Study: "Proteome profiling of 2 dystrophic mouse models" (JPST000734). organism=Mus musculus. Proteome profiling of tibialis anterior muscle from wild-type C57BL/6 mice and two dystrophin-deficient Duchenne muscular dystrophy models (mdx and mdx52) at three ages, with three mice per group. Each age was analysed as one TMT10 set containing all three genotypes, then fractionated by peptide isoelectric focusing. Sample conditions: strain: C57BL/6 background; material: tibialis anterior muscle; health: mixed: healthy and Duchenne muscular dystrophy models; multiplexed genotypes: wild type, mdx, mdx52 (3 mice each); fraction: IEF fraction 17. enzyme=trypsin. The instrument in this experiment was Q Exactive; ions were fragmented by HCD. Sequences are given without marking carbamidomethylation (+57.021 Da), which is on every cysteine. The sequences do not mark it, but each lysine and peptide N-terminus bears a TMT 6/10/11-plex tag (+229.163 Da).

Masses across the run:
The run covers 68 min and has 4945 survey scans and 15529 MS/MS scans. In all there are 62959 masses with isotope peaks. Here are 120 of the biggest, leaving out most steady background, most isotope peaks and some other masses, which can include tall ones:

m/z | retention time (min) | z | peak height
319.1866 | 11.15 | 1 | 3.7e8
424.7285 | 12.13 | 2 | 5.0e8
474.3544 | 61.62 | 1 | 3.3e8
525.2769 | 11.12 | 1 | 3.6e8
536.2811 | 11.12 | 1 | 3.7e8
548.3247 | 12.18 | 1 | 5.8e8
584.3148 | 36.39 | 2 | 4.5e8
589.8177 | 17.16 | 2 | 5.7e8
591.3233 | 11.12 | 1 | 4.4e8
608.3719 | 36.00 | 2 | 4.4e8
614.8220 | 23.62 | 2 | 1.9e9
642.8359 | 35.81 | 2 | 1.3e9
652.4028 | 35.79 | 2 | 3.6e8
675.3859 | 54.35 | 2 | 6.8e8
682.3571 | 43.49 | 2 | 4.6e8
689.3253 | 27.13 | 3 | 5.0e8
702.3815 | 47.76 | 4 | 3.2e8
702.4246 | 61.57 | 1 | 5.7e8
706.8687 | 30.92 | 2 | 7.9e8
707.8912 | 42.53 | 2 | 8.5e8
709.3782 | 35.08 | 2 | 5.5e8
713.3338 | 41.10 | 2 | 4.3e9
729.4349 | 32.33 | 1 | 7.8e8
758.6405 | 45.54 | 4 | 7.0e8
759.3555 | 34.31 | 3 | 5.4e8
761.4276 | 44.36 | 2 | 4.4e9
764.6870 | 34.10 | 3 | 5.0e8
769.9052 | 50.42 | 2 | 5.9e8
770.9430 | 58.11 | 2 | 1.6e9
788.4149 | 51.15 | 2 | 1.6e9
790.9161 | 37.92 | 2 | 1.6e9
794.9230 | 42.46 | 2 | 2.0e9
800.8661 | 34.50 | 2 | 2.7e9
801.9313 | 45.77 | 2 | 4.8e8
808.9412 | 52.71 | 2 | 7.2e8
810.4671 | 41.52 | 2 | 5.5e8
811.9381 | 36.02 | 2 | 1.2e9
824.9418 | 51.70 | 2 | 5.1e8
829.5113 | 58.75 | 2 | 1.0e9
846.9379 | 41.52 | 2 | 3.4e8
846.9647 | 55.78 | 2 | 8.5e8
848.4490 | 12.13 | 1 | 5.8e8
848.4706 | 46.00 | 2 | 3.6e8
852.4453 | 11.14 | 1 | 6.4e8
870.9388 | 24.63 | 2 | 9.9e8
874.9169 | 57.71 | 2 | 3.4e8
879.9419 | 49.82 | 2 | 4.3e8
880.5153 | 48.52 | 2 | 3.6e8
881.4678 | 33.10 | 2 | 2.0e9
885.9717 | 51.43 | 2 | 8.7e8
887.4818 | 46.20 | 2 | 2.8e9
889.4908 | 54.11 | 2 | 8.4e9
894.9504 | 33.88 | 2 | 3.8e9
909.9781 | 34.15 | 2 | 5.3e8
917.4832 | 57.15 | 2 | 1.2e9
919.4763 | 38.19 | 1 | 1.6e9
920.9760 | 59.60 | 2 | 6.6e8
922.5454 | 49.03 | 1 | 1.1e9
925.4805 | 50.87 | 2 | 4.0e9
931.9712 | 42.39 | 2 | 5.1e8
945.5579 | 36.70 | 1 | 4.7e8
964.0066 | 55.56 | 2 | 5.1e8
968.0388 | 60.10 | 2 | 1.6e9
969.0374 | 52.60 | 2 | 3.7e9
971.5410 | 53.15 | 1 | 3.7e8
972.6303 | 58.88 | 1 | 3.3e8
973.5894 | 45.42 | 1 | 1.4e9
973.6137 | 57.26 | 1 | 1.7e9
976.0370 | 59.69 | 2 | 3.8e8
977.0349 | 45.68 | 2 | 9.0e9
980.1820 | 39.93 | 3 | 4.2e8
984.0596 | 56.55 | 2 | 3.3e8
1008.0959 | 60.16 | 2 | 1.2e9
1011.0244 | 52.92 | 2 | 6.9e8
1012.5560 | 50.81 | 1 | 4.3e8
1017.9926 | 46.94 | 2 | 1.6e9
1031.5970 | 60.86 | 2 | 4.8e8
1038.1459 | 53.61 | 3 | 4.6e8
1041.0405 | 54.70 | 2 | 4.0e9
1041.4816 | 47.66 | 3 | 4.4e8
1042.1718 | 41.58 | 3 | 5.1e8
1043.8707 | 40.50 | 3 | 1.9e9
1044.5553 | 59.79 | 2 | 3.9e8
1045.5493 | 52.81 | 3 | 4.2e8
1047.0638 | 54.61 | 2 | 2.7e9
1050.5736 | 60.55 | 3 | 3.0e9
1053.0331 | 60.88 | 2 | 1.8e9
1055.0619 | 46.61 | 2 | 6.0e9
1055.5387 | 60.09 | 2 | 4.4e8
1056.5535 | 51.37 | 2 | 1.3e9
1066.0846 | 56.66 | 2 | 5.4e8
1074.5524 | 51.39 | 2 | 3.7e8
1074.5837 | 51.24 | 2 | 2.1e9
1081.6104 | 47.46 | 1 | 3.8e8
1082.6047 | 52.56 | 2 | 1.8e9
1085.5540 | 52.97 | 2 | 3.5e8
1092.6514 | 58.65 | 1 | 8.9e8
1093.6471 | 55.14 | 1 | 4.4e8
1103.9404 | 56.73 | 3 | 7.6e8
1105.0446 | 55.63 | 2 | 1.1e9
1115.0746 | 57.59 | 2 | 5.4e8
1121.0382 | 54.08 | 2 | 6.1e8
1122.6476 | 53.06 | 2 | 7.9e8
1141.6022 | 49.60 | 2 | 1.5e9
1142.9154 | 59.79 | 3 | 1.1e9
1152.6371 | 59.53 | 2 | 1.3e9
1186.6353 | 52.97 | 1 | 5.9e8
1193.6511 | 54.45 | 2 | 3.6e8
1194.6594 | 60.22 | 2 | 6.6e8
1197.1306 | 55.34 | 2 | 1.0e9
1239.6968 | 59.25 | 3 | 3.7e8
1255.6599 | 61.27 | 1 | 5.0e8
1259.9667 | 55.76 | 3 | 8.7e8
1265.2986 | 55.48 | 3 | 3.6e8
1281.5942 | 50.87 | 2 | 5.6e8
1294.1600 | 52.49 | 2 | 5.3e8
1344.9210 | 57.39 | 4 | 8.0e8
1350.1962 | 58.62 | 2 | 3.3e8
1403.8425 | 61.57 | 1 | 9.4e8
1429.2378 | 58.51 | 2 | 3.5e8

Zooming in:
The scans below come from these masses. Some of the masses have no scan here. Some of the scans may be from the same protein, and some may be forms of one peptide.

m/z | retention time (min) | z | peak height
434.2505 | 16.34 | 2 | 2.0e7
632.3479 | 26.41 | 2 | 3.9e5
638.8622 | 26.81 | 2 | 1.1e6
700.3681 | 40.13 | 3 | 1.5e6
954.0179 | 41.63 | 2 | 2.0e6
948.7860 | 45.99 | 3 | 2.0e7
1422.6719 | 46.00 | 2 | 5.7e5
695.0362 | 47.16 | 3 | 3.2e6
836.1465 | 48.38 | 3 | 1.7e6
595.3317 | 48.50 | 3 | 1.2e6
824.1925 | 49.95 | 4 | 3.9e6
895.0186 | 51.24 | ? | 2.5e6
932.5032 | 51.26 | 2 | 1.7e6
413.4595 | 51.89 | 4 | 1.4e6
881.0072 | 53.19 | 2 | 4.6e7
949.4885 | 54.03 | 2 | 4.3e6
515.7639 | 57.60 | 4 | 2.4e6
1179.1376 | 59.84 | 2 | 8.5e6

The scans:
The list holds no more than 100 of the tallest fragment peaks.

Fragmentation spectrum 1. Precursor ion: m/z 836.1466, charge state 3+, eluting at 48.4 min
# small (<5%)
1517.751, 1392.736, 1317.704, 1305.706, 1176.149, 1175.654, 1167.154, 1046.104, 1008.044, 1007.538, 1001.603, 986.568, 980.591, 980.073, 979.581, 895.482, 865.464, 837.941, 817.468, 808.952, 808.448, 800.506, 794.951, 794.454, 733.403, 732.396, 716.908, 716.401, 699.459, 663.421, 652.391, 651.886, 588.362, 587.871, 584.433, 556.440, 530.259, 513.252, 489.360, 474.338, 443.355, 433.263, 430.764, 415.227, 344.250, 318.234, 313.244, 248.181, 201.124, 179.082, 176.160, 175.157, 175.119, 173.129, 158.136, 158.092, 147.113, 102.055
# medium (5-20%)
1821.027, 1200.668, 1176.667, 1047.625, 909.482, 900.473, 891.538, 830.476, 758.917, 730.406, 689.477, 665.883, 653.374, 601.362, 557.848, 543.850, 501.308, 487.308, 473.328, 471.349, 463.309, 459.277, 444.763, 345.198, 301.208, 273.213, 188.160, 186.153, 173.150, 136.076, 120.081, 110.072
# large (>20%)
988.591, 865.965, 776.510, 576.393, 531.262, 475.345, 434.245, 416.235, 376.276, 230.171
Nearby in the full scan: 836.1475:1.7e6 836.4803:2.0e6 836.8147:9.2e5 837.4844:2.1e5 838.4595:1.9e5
Peak assignments: Imm-E = 102.055, internal IS-CO = 173.129, internal IS = 201.124, tag ion = 230.171, a1 = 273.213, b1 = 301.208, y1 = 376.276, b2 = 416.235, internal KL-CO = 443.355, b4^2 = 444.763, internal KL = 471.349, y2 = 475.345, b5^2 = 501.308, b3-H2O = 513.252, b3 = 531.262, b6^2 = 557.848, y3 = 576.393, internal KLI = 584.433, b7^2 = 601.362, b8^2 = 665.883, y4 = 689.477, internal DKLI = 699.459, b9^2 = 730.406, b10^2 = 758.917, y5 = 776.510, b11^2 = 808.448, b11^2 iso1 = 808.952, parent-NH3^3 = 830.476, b12^2 = 865.965, y6 = 891.538, b13-H2O^2 = 900.473, b13^2 = 909.482, y14-H2O^2 = 979.581, y14-NH3^2 = 980.073, y14^2 = 988.591, b5 = 1001.603, b15-H2O^2 = 1007.538, y15^2 = 1046.104, y8 = 1047.625, y9 = 1176.667, y10 = 1305.706, y11 = 1392.736
Assignment: ADDKLISEEGVDSLTVK
Reliability: 99%
Alternative assignments: none in contention

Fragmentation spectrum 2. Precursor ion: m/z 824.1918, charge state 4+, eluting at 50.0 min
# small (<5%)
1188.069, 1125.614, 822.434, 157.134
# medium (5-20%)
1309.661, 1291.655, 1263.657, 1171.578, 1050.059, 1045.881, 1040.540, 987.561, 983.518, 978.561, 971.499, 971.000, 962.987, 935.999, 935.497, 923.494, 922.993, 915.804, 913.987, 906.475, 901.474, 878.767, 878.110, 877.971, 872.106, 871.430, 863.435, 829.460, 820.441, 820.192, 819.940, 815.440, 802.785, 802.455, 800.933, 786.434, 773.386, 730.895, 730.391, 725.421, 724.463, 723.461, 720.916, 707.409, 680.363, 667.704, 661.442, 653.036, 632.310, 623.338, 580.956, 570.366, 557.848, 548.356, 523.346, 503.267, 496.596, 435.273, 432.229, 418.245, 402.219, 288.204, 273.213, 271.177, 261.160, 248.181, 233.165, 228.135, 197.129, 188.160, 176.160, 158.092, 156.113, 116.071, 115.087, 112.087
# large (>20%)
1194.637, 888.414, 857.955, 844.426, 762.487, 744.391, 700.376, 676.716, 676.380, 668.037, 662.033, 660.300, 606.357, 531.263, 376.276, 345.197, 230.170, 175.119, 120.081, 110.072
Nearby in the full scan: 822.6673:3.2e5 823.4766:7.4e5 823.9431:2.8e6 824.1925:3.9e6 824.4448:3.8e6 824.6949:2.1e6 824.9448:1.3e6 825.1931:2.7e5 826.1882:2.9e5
Peak assignments: Imm-R-NH3 = 112.087, Imm-F = 120.081, y1-NH3 = 158.092, y1 = 175.119, internal IN = 228.135, tag ion = 230.170, internal IF-CO = 233.165, internal IF = 261.160, y2-NH3 = 271.177, y2 = 288.204, b1 = 345.197, b2 = 402.219, y3-NH3 = 418.245, y3 = 435.273, a3 = 503.267, b3 = 531.263, y4 = 548.356, b7^2 = 623.338, a4 = 632.310, b4 = 660.300, y5 = 661.442, b13^3 = 662.033, b8^2 = 680.363, b14^3 = 700.376, b9^2 = 744.391, y6 = 762.487, b5 = 773.386, b10^2 = 800.933, y18^3 = 802.455, y18^3 iso1 = 802.785, b18^3 = 844.426, b11^2 = 857.955, b19^3 = 878.110, b6 = 888.414, b20^3 = 915.804, y8 = 978.561, y23^3 = 983.518, b14^2 = 1050.059, y10 = 1194.637, y11-H2O = 1291.655, y11 = 1309.661
Assignment: DGEEIDKNQINIRN(deam)SETDTIIFIR at M+1
Reliability: 90%
Alternative assignments: none in contention

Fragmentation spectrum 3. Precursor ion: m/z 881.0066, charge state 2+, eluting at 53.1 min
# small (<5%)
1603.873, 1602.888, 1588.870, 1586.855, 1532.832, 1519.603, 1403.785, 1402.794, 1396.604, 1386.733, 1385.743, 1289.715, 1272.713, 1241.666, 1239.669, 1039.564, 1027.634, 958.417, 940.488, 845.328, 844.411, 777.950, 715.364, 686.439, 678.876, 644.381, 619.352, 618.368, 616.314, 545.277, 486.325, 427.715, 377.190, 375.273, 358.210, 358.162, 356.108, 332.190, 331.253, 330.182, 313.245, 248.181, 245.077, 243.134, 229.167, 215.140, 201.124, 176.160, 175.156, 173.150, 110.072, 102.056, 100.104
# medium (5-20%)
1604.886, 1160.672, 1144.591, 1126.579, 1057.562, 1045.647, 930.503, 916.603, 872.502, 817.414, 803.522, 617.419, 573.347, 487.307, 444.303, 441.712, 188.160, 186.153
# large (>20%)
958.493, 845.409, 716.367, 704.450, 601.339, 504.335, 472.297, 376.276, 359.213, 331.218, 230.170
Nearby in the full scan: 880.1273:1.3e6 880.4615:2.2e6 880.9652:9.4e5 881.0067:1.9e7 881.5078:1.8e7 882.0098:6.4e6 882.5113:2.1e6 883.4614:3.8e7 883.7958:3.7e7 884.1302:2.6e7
Peak assignments: Imm-E = 102.056, internal SL = 201.124, internal LE-CO = 215.140, tag ion = 230.170, internal LE = 243.134, internal ED = 245.077, a1 = 331.218, internal LED = 358.162, b1 = 359.213, y1 = 376.276, a2 = 444.303, b2 = 472.297, y2-H2O = 486.325, y2-NH3 = 487.307, y2 = 504.335, a3 = 573.347, b3 = 601.339, y3 = 617.419, y4-H2O = 686.439, y4 = 704.450, b4 = 716.367, y5 = 803.522, a5 = 817.414, b5 = 845.409, y6 = 916.603, a6 = 930.503, b6-H2O = 940.488, b6 = 958.493, y7-H2O = 1027.634, y7 = 1045.647, b7 = 1057.562, b8-H2O = 1126.579, b8 = 1144.591, y8 = 1160.672, b9-H2O = 1239.669, y9 = 1289.715, b10 = 1385.743, y10 = 1402.794
Assignment: Q(deam)LEDELVSLQK
Reliability: 99%
Alternative assignments: none in contention

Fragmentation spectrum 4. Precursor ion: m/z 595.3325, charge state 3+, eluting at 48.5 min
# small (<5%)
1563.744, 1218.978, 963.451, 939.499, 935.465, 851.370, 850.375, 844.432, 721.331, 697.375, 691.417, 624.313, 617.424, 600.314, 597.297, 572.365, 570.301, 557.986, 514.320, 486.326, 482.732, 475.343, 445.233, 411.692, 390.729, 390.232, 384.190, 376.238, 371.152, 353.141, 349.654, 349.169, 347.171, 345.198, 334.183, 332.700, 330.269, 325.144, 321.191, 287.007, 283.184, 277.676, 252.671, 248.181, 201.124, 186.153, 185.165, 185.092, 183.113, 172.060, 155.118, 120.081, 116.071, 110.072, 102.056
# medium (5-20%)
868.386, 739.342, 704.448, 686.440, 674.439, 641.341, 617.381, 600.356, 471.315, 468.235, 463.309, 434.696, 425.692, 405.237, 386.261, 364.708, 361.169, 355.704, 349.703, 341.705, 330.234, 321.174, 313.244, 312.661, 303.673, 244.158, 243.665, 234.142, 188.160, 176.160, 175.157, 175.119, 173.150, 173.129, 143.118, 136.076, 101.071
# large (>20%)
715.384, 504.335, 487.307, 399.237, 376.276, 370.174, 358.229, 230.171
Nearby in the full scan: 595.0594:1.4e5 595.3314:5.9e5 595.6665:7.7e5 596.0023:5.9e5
Compared with scan 3, this peptide measures about 22.98 Da heavier. Shared peaks include scan 3's y1, y2, y3 and y4. Moved by the same mass: that scan's b3 to 624.313, b4 to 739.342, b5 to 868.386.
Peak assignments: Imm-Q = 101.071, Imm-E = 102.056, tag ion = 230.171, y2-NH3^2 = 244.158, y2^2 = 252.671, a1 = 330.234, b1 = 358.229, y1 = 376.276, b2 = 471.315, y2-H2O = 486.326, y2-NH3 = 487.307, y2 = 504.335, y7-H2O^2 = 514.320, y3 = 617.424, b3 = 624.313, y4-H2O = 686.440, y4 = 704.448, b4-H2O = 721.331, b4 = 739.342, b5-H2O = 850.375, b5 = 868.386, b6-H2O = 963.451
Assignment: QLEDELVSLQK, carrying an aluminium ion in place of three protons (+23.958 Da) at an undetermined site
Reliability: 90%
Alternative assignments: none in contention

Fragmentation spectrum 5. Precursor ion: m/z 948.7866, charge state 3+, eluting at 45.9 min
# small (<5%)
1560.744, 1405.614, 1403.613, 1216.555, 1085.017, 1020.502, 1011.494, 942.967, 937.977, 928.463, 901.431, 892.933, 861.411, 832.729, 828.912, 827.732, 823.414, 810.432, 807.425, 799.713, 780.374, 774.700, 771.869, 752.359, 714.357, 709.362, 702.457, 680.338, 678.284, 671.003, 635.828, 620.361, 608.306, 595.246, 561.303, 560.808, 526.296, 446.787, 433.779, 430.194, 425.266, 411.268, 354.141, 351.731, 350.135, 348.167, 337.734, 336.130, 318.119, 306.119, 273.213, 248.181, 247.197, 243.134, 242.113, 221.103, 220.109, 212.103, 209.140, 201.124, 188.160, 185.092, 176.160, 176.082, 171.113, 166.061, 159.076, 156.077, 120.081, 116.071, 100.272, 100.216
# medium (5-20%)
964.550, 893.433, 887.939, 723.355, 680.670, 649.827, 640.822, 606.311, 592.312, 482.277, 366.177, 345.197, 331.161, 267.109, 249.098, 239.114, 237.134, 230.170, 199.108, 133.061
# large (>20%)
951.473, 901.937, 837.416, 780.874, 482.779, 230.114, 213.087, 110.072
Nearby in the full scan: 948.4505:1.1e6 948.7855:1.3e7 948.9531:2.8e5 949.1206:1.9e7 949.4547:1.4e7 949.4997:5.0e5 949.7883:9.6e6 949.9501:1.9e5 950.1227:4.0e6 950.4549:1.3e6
Peak assignments: Imm-H = 110.072, Imm-F = 120.081, y1 = 133.061, internal TG = 159.076, internal TP-CO = 171.113, internal TP = 199.108, internal VH-CO = 209.140, y2-H2O = 212.103, y2-NH3 = 213.087, y2 = 230.114, tag ion = 230.170, internal VH = 237.134, internal HE-CO = 239.114, internal LE = 243.134, internal HE-H2O = 249.098, internal HE = 267.109, y3 = 331.161, internal HES-H2O = 336.130, b1 = 345.197, internal EVH-H2O = 348.167, internal FDS = 350.135, b2^2 = 351.731, internal HES = 354.141, internal EVH = 366.177, b3^2 = 425.266, b4^2 = 482.779, b5^2 = 526.296, b6^2 = 606.311, internal KFD = 620.361, b7-H2O^2 = 640.822, b7^2 = 649.827, b2 = 702.457, b8-H2O^2 = 714.357, b8^2 = 723.355, b9-H2O^2 = 771.869, b9^2 = 780.874, b10^2 = 837.416, b11-H2O^2 = 892.933, b11-H2O^2 iso1 = 893.433, b11^2 = 901.937, b12-NH3^2 = 942.967, b12^2 = 951.473, b4 = 964.550, b13-NH3^2 = 1011.494, b9 = 1560.744
Assignment: DKFDSCSFDLEVHESTGTTPN
Reliability: 99%
Alternative assignments: none in contention

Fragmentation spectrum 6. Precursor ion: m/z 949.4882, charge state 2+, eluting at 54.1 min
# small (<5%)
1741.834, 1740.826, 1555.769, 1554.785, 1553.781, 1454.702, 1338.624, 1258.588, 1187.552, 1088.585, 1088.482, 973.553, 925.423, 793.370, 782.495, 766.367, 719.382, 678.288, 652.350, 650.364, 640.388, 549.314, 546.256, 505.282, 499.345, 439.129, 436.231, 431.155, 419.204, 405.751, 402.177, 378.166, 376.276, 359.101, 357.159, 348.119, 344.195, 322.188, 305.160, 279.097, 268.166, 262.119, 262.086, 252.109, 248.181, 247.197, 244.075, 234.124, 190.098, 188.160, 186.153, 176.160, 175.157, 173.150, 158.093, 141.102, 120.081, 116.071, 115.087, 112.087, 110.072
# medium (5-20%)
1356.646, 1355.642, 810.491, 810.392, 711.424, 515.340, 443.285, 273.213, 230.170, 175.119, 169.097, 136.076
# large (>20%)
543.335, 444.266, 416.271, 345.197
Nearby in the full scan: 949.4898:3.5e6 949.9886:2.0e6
Peak assignments: Imm-R-NH3 = 112.087, Imm-F = 120.081, Imm-Y = 136.076, internal PA-CO = 141.102, y1-NH3 = 158.093, internal PA = 169.097, y1 = 175.119, tag ion = 230.170, internal NF-CO = 234.124, internal CT-H2O = 244.075, internal CT = 262.086, internal NF = 262.119, internal VPA = 268.166, internal YD = 279.097, y2-NH3 = 305.160, y2 = 322.188, b1 = 345.197, internal VYD = 378.166, a2 = 416.271, y3-NH3 = 419.204, y3 = 436.231, internal YDC = 439.129, b2 = 444.266, a3 = 515.340, b3 = 543.335, internal PAVYD = 546.256, y4 = 549.314, b4 = 640.388, y5 = 650.364, b5 = 711.424, a6 = 782.495, y6-NH3 = 793.370, y6 = 810.392, b6 = 810.491, y7 = 925.423, b7 = 973.553, y8 = 1088.482, b8 = 1088.585, y9 = 1187.552, y10 = 1258.588, y11-NH3 = 1338.624, y11 = 1355.642, y11 iso1 = 1356.646, y12 = 1454.702, y13 = 1553.781, y13 iso1 = 1554.785
Assignment: DVVPAVYDCTLNFR
Reliability: 99%
Alternative assignments: none in contention

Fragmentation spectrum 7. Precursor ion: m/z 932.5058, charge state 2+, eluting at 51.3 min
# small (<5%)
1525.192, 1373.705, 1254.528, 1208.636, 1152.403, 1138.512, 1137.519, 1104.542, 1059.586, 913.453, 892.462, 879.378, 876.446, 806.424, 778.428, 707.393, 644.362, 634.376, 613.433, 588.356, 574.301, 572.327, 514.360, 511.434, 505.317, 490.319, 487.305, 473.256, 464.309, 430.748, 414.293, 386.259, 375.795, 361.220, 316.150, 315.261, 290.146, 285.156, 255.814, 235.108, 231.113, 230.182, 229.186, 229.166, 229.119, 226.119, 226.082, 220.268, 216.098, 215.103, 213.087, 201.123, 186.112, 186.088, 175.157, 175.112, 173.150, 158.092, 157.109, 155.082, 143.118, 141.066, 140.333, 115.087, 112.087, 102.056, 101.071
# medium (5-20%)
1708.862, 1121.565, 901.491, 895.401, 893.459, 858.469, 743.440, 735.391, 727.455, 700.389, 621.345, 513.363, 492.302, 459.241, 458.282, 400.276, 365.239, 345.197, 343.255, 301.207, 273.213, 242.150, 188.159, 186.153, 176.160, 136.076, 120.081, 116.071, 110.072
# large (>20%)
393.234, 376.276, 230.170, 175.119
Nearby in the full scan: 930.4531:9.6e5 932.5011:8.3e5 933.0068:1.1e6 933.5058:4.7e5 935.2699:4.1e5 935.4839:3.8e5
Peak assignments: Imm-Q = 101.071, Imm-E = 102.056, Imm-R-NH3 = 112.087, Imm-Y = 136.076, y1-H2O = 157.109, y1-NH3 = 158.092, y1 = 175.119, tag ion = 230.170, y2 = 290.146, internal SID = 316.150, a1 = 365.239, b1 = 393.234, a2 = 464.309, b2 = 492.302, b3 = 621.345, a4 = 707.393, b4 = 735.391, y6 = 743.440, a5 = 778.428, b5 = 806.424, y7 = 858.469, b6 = 893.459, b8-NH3 = 1104.542, b8 = 1121.565
Assignment: YVENASIDIQIVDR
Reliability: 99%
Alternative assignments: none in contention

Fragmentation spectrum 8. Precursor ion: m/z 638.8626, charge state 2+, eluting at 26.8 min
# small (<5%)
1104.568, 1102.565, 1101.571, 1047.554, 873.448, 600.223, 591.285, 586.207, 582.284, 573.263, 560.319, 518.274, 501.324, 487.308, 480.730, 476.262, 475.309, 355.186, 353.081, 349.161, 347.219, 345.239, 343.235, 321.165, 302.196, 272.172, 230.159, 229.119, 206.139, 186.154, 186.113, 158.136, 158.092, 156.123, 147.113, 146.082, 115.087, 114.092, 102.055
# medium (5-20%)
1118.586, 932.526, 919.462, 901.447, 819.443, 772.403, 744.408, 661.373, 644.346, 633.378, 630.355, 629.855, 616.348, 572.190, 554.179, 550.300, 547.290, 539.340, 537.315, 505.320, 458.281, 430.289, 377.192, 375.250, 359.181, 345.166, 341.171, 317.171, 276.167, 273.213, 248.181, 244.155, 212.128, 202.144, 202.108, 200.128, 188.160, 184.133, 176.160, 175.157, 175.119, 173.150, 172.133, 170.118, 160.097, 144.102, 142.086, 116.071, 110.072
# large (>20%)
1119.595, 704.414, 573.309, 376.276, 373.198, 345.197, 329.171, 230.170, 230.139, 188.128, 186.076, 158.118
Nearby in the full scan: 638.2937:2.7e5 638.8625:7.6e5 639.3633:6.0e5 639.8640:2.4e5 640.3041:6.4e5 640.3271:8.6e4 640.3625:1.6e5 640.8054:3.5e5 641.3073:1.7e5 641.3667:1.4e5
Peak assignments: Imm-E = 102.055, tag ion = 230.170, b1 = 345.197, y1 = 376.276, a2 = 430.289, b2 = 458.281, y2-H2O = 487.308, y2 = 505.320, b3 = 573.309, y3-NH3 = 616.348, parent-H2O^2 = 629.855, parent-H2O^2 iso1 = 630.355, y3 = 633.378, b4 = 644.346, y4 = 704.414, a5 = 744.408, b5 = 772.403, y5 = 819.443, a6 = 873.448, b6 = 901.447, y6 = 932.526
Assignment: DLDAQEK
Reliability: 99%
Alternative assignments: none in contention

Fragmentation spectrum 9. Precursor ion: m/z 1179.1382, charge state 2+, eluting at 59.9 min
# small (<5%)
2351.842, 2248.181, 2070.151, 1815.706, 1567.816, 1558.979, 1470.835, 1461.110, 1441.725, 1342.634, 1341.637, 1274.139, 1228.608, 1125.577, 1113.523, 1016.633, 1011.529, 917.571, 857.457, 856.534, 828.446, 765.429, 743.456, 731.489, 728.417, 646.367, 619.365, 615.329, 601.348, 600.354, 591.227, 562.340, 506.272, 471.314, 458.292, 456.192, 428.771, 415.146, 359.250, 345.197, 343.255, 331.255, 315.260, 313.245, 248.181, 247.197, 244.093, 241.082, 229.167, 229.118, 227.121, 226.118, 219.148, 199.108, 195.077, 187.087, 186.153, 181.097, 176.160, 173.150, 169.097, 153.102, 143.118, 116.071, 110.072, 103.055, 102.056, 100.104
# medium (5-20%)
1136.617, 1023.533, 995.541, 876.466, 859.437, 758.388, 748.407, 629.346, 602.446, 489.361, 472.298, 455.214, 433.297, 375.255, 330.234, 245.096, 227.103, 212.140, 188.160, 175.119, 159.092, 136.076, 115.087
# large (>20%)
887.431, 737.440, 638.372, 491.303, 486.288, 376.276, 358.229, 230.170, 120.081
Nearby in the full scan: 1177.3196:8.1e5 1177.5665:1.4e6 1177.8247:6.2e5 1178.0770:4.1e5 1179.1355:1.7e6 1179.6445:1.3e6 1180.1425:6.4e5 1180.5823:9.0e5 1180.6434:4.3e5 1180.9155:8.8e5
Peak assignments: Imm-E = 102.056, Imm-W = 159.092, tag ion = 230.170, a1 = 330.234, b1 = 358.229, y1-NH3 = 359.250, y1 = 376.276, internal PEID = 455.214, a2 = 458.292, b2 = 486.288, y2 = 489.361, a3 = 601.348, y3 = 602.446, b3 = 629.346, y4 = 731.489, b4 = 758.388, a5 = 859.437, b5 = 887.431, y5 = 917.571, y6 = 1016.633, b7 = 1113.523, b9 = 1341.637, b9 iso1 = 1342.634, y10 = 1470.835
Assignment: QQE(me)EEPEIDVWELLK
Reliability: 65%
Alternative assignments: QQEE(me)EPEIDVWELLK 20%
These differ only in where the modification sits.

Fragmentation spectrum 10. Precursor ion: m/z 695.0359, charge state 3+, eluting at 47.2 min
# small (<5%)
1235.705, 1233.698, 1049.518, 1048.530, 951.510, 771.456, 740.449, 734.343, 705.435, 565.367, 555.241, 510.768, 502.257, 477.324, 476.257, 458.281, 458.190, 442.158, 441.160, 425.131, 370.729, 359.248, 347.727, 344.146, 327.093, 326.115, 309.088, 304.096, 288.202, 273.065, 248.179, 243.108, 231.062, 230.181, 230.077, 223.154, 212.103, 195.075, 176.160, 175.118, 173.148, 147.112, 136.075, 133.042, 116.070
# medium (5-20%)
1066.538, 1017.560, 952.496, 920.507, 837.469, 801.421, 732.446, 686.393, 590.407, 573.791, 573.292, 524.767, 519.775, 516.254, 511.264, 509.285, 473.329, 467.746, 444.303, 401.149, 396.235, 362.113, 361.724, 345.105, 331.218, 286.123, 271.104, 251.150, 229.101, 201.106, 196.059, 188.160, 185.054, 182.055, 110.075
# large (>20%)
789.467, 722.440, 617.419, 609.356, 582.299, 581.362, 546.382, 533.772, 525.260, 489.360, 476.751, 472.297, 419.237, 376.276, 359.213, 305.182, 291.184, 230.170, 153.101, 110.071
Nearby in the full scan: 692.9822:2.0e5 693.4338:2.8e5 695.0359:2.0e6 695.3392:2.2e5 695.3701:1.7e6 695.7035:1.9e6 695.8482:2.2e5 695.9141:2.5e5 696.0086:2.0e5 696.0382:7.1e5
Peak assignments: Imm-H = 110.071, internal PM-CO = 201.106, internal NP = 212.103, internal LH-CO = 223.154, internal PM = 229.101, internal DN = 230.077, tag ion = 230.170, internal N(deam)D = 231.062, internal LH = 251.150, internal PMG = 286.123, internal MGD = 304.096, b3^2 = 305.182, a1 = 331.218, internal LN(deam)D = 344.146, internal N(deam)DN = 345.105, b1 = 359.213, y1-NH3 = 359.248, b4^2 = 361.724, y1 = 376.276, internal PMGD = 401.149, b5^2 = 419.237, internal N(deam)DNP = 442.158, a2 = 444.303, internal LN(deam)DN = 458.190, b6-H2O^2 = 467.746, b2 = 472.297, b6^2 = 476.751, y2 = 489.360, y8^2 = 509.285, b7-H2O^2 = 524.767, b7-NH3^2 = 525.260, b7^2 = 533.772, y3 = 546.382, b8-H2O^2 = 573.292, b8-NH3^2 = 573.791, a3 = 581.362, b8^2 = 582.299, b3 = 609.356, y4 = 617.419, b4 = 722.440, y5 = 732.446, y6-H2O = 771.456, y6 = 789.467, b5 = 837.469, y7 = 920.507, b6 = 952.496, y8 = 1017.560, b7-H2O = 1048.530, b7-NH3 = 1049.518, b7 = 1066.538
Assignment: ELHLN(deam)DNPMGDAGLK
Reliability: 99%
Alternative assignments: none in contention

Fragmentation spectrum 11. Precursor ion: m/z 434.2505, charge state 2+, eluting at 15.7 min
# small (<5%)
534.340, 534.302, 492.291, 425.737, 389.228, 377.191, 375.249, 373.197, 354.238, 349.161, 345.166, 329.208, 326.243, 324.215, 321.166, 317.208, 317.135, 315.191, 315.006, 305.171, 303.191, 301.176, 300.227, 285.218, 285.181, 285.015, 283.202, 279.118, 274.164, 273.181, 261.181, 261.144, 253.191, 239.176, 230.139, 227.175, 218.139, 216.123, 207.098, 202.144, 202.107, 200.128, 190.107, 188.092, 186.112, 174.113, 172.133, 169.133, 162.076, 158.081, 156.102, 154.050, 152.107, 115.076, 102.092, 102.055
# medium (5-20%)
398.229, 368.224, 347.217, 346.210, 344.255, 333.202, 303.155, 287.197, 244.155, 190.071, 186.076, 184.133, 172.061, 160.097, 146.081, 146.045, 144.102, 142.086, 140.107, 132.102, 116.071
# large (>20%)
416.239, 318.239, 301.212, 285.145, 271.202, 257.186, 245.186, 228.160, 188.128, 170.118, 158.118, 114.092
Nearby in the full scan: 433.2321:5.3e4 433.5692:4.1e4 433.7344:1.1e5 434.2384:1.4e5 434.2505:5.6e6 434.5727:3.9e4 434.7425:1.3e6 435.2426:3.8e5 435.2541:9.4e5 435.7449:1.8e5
Peak assignments: no assignments
Assignment: no peptide assigned

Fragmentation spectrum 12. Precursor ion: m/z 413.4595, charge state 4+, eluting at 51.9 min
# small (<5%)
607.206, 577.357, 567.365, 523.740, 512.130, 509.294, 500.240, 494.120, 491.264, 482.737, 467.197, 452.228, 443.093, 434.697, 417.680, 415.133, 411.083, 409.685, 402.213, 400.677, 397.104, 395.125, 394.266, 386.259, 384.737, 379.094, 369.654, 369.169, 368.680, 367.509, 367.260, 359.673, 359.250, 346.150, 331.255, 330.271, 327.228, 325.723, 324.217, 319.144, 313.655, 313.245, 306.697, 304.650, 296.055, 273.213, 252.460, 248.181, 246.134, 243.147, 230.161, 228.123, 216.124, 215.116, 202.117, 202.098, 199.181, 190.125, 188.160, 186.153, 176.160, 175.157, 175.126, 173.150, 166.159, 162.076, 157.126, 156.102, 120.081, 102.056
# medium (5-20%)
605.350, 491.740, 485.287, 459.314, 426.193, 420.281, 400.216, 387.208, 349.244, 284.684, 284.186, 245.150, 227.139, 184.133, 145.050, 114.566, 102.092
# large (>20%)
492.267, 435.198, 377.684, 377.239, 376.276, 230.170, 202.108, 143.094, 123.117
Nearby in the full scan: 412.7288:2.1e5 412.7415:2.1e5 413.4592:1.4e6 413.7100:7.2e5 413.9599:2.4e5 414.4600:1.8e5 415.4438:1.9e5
Peak assignments: Imm-F = 120.081, tag ion = 230.170, a1 = 349.244, y1-NH3 = 359.250, y1 = 376.276, b1 = 377.239, y4-CH4SO^2 = 377.684, y4-H2O^2 = 400.677, y4^2 = 409.685, internal DQE(ca) = 411.083, y5-CH4SO^2 = 435.198, internal QE(ca)M(ox) = 443.093, y2-CH4SO = 459.314, y5^2 = 467.197, y6-CH4SO^2 = 491.740, b2 = 492.267, y6^2 = 523.740, a3 = 577.357, b3 = 605.350
Assignment: FDILDQEM(ox)K plus a calcium ion in place of two protons (+37.947 Da), site not determined
Reliability: 90%
Alternative assignments: none in contention

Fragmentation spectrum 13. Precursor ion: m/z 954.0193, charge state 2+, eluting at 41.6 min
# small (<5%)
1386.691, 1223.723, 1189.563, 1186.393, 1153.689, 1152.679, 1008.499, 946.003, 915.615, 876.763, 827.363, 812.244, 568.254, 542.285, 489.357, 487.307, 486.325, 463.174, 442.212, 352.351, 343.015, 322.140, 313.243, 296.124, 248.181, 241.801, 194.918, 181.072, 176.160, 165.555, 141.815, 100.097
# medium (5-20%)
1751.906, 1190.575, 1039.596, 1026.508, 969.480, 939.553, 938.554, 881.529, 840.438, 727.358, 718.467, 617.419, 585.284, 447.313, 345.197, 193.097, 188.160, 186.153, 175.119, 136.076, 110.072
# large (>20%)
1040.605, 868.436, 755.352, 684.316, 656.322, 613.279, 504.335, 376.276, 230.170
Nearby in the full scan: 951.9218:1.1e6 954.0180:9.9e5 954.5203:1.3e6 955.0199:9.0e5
Peak assignments: Imm-Y = 136.076, tag ion = 230.170, internal TGY = 322.140, b1 = 345.197, y1 = 376.276, b2 = 442.212, y2-H2O = 486.325, y2-NH3 = 487.307, y2 = 504.335, a4 = 585.284, b4 = 613.279, y3 = 617.419, a5 = 656.322, b5 = 684.316, y4 = 718.467, a6 = 727.358, b6 = 755.352, a7 = 840.438, b7 = 868.436, y5 = 881.529, y6 = 938.554, y6 iso1 = 939.553, b8 = 969.480, b9-H2O = 1008.499, b9 = 1026.508, y7 = 1039.596, y7 iso1 = 1040.605, y8 = 1152.679, y8 iso1 = 1153.689, b10 = 1189.563, b10 iso1 = 1190.575, y9 = 1223.723
Assignment: DD(-h2o)GNAAITGYTIQK
Reliability: 85%
Alternative assignments: another sequence or form 15%

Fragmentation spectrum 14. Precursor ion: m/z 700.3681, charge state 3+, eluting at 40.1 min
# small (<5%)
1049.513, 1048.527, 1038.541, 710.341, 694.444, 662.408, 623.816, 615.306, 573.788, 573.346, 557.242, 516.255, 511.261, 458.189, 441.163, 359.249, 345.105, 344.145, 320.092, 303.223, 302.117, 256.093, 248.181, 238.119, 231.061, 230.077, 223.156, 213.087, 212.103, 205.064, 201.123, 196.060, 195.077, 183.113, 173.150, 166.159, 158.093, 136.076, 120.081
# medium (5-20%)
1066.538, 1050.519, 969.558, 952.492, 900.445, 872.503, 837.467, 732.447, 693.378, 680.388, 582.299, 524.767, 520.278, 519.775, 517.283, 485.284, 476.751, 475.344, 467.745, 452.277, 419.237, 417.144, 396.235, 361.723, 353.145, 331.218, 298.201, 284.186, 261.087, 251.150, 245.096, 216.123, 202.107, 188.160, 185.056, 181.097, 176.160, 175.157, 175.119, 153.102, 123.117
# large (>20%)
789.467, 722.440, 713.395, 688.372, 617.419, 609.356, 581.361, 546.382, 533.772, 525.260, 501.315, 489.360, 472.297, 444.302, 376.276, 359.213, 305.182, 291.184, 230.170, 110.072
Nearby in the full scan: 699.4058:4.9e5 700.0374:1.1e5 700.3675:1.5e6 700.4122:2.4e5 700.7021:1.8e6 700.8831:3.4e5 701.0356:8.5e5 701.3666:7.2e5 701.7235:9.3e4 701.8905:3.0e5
Relative to scan 10, this peptide measures about 16.00 Da heavier. Shared peaks include that scan's b7^2, b8^2, y1, y2, y3, y4, y5 and y6. Moved by the same mass, divided by the ion's charge: that scan's y8^2 to 517.283.
Peak assignments: Imm-H = 110.072, internal M(ox)G = 205.064, internal NP = 212.103, internal LH-CO = 223.156, internal DN = 230.077, tag ion = 230.170, internal N(deam)D = 231.061, internal PM(ox) = 245.096, internal LH = 251.150, internal PM(ox)G = 302.117, b3^2 = 305.182, internal M(ox)GD = 320.092, a1 = 331.218, internal LN(deam)D = 344.145, internal N(deam)DN = 345.105, b1 = 359.213, y1-NH3 = 359.249, b4^2 = 361.723, y1 = 376.276, internal PM(ox)GD = 417.144, b5^2 = 419.237, a2 = 444.302, internal LN(deam)DN = 458.189, b6-H2O^2 = 467.745, b2 = 472.297, b6^2 = 476.751, y8-CH4SO^2 = 485.284, y2 = 489.360, y8^2 = 517.283, b7-H2O^2 = 524.767, b7-NH3^2 = 525.260, b7^2 = 533.772, y3 = 546.382, b8-NH3^2 = 573.788, a3 = 581.361, b8^2 = 582.299, b3 = 609.356, y4 = 617.419, a4 = 694.444, b4 = 722.440, y5 = 732.447, y6 = 789.467, b5 = 837.467, y7-CH4SO = 872.503, b6 = 952.492, y8-CH4SO = 969.558, a7 = 1038.541, b7-H2O = 1048.527, b7-NH3 = 1049.513, b7-NH3 iso1 = 1050.519, b7 = 1066.538
Assignment: ELHLN(deam)DNPM(ox)GDAGLK
Reliability: 98%
Alternative assignments: none in contention

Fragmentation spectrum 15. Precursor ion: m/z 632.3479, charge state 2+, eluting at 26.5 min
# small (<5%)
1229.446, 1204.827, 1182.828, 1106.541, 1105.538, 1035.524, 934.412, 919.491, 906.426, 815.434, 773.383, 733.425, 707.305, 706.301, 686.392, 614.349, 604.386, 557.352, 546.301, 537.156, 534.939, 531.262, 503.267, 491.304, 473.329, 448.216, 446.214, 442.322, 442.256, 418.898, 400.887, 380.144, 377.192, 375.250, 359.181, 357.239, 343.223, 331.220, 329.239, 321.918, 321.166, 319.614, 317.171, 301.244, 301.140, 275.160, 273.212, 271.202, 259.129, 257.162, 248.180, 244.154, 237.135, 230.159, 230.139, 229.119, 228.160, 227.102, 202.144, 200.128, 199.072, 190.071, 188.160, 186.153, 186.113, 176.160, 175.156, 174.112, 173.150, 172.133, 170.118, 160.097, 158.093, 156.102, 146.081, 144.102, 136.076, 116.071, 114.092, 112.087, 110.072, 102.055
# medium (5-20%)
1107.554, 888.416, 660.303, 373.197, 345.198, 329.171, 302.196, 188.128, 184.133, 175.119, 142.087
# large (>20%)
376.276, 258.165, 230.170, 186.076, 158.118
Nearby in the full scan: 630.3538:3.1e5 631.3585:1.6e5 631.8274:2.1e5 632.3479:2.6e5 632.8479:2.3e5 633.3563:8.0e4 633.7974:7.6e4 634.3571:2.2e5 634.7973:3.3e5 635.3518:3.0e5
Peak assignments: Imm-E = 102.055, tag ion = 230.170, b1 = 345.198, y1 = 376.276, y2 = 491.304, a3 = 503.267, b3 = 531.262, y3 = 604.386, b4 = 660.303, y4 = 733.425, b5 = 773.383, b6 = 888.416, y6 = 919.491
Assignment: DGEEIDK
Reliability: 90%
Alternative assignments: none in contention
Another precursor seems to contribute: VLDEEGSER (2+, m/z 631.83): y1 = 175.119, b2 = 442.322, y4 = 448.216, b3 = 557.352, b4 = 686.392, y6 = 706.301, b5 = 815.434, y8 = 934.412

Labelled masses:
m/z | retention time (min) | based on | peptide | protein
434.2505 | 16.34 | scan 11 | unassigned | -
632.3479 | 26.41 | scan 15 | DGEEIDK | Mybpc1
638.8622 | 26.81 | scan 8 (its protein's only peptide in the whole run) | DLDAQEK | Ehbp1 (rests on one peptide)
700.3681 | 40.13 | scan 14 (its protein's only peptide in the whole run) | ELHLN(deam)DNPM(ox)GDAGLK | Rnh1 (rests on one peptide)
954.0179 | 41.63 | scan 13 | DD(-h2o)GNAAITGYTIQK | Mybpc1
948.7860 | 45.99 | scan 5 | DKFDSCSFDLEVHESTGTTPN | Mybpc1
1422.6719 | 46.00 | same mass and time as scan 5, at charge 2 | DKFDSCSFDLEVHESTGTTPN | Mybpc1
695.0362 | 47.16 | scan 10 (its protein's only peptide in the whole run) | ELHLN(deam)DNPMGDAGLK | Rnh1 (rests on one peptide)
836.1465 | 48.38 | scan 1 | ADDKLISEEGVDSLTVK | Letm1
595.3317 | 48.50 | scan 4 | QLEDELVSLQK, carrying an aluminium ion in place of three protons (+23.958 Da) at an undetermined site | Tpm1
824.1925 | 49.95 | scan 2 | DGEEIDKNQINIRN(deam)SETDTIIFIR at M+1 | Mybpc1
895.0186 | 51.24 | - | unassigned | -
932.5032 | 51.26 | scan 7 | YVENASIDIQIVDR | Mybpc1
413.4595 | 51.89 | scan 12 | FDILDQEM(ox)K with a calcium ion in place of two protons (+37.947 Da); the site is not settled | Sptb
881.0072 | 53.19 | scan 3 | Q(deam)LEDELVSLQK | Tpm1
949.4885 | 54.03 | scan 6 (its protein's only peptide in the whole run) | DVVPAVYDCTLNFR | Agpat4 (rests on one peptide)
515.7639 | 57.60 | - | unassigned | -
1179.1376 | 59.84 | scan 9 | QQE(me)EEPEIDVWELLK (site uncertain) | Mybpc1

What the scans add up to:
- Scans 2, 5, 7, 9, 13 and 15: 6 peptides of Myosin-binding protein C, slow-type (Mybpc1, Q6P6L5). These scans cover residues 149-169, 202-216, 859-882, 901-914 and 940-953 of its 1124 residues.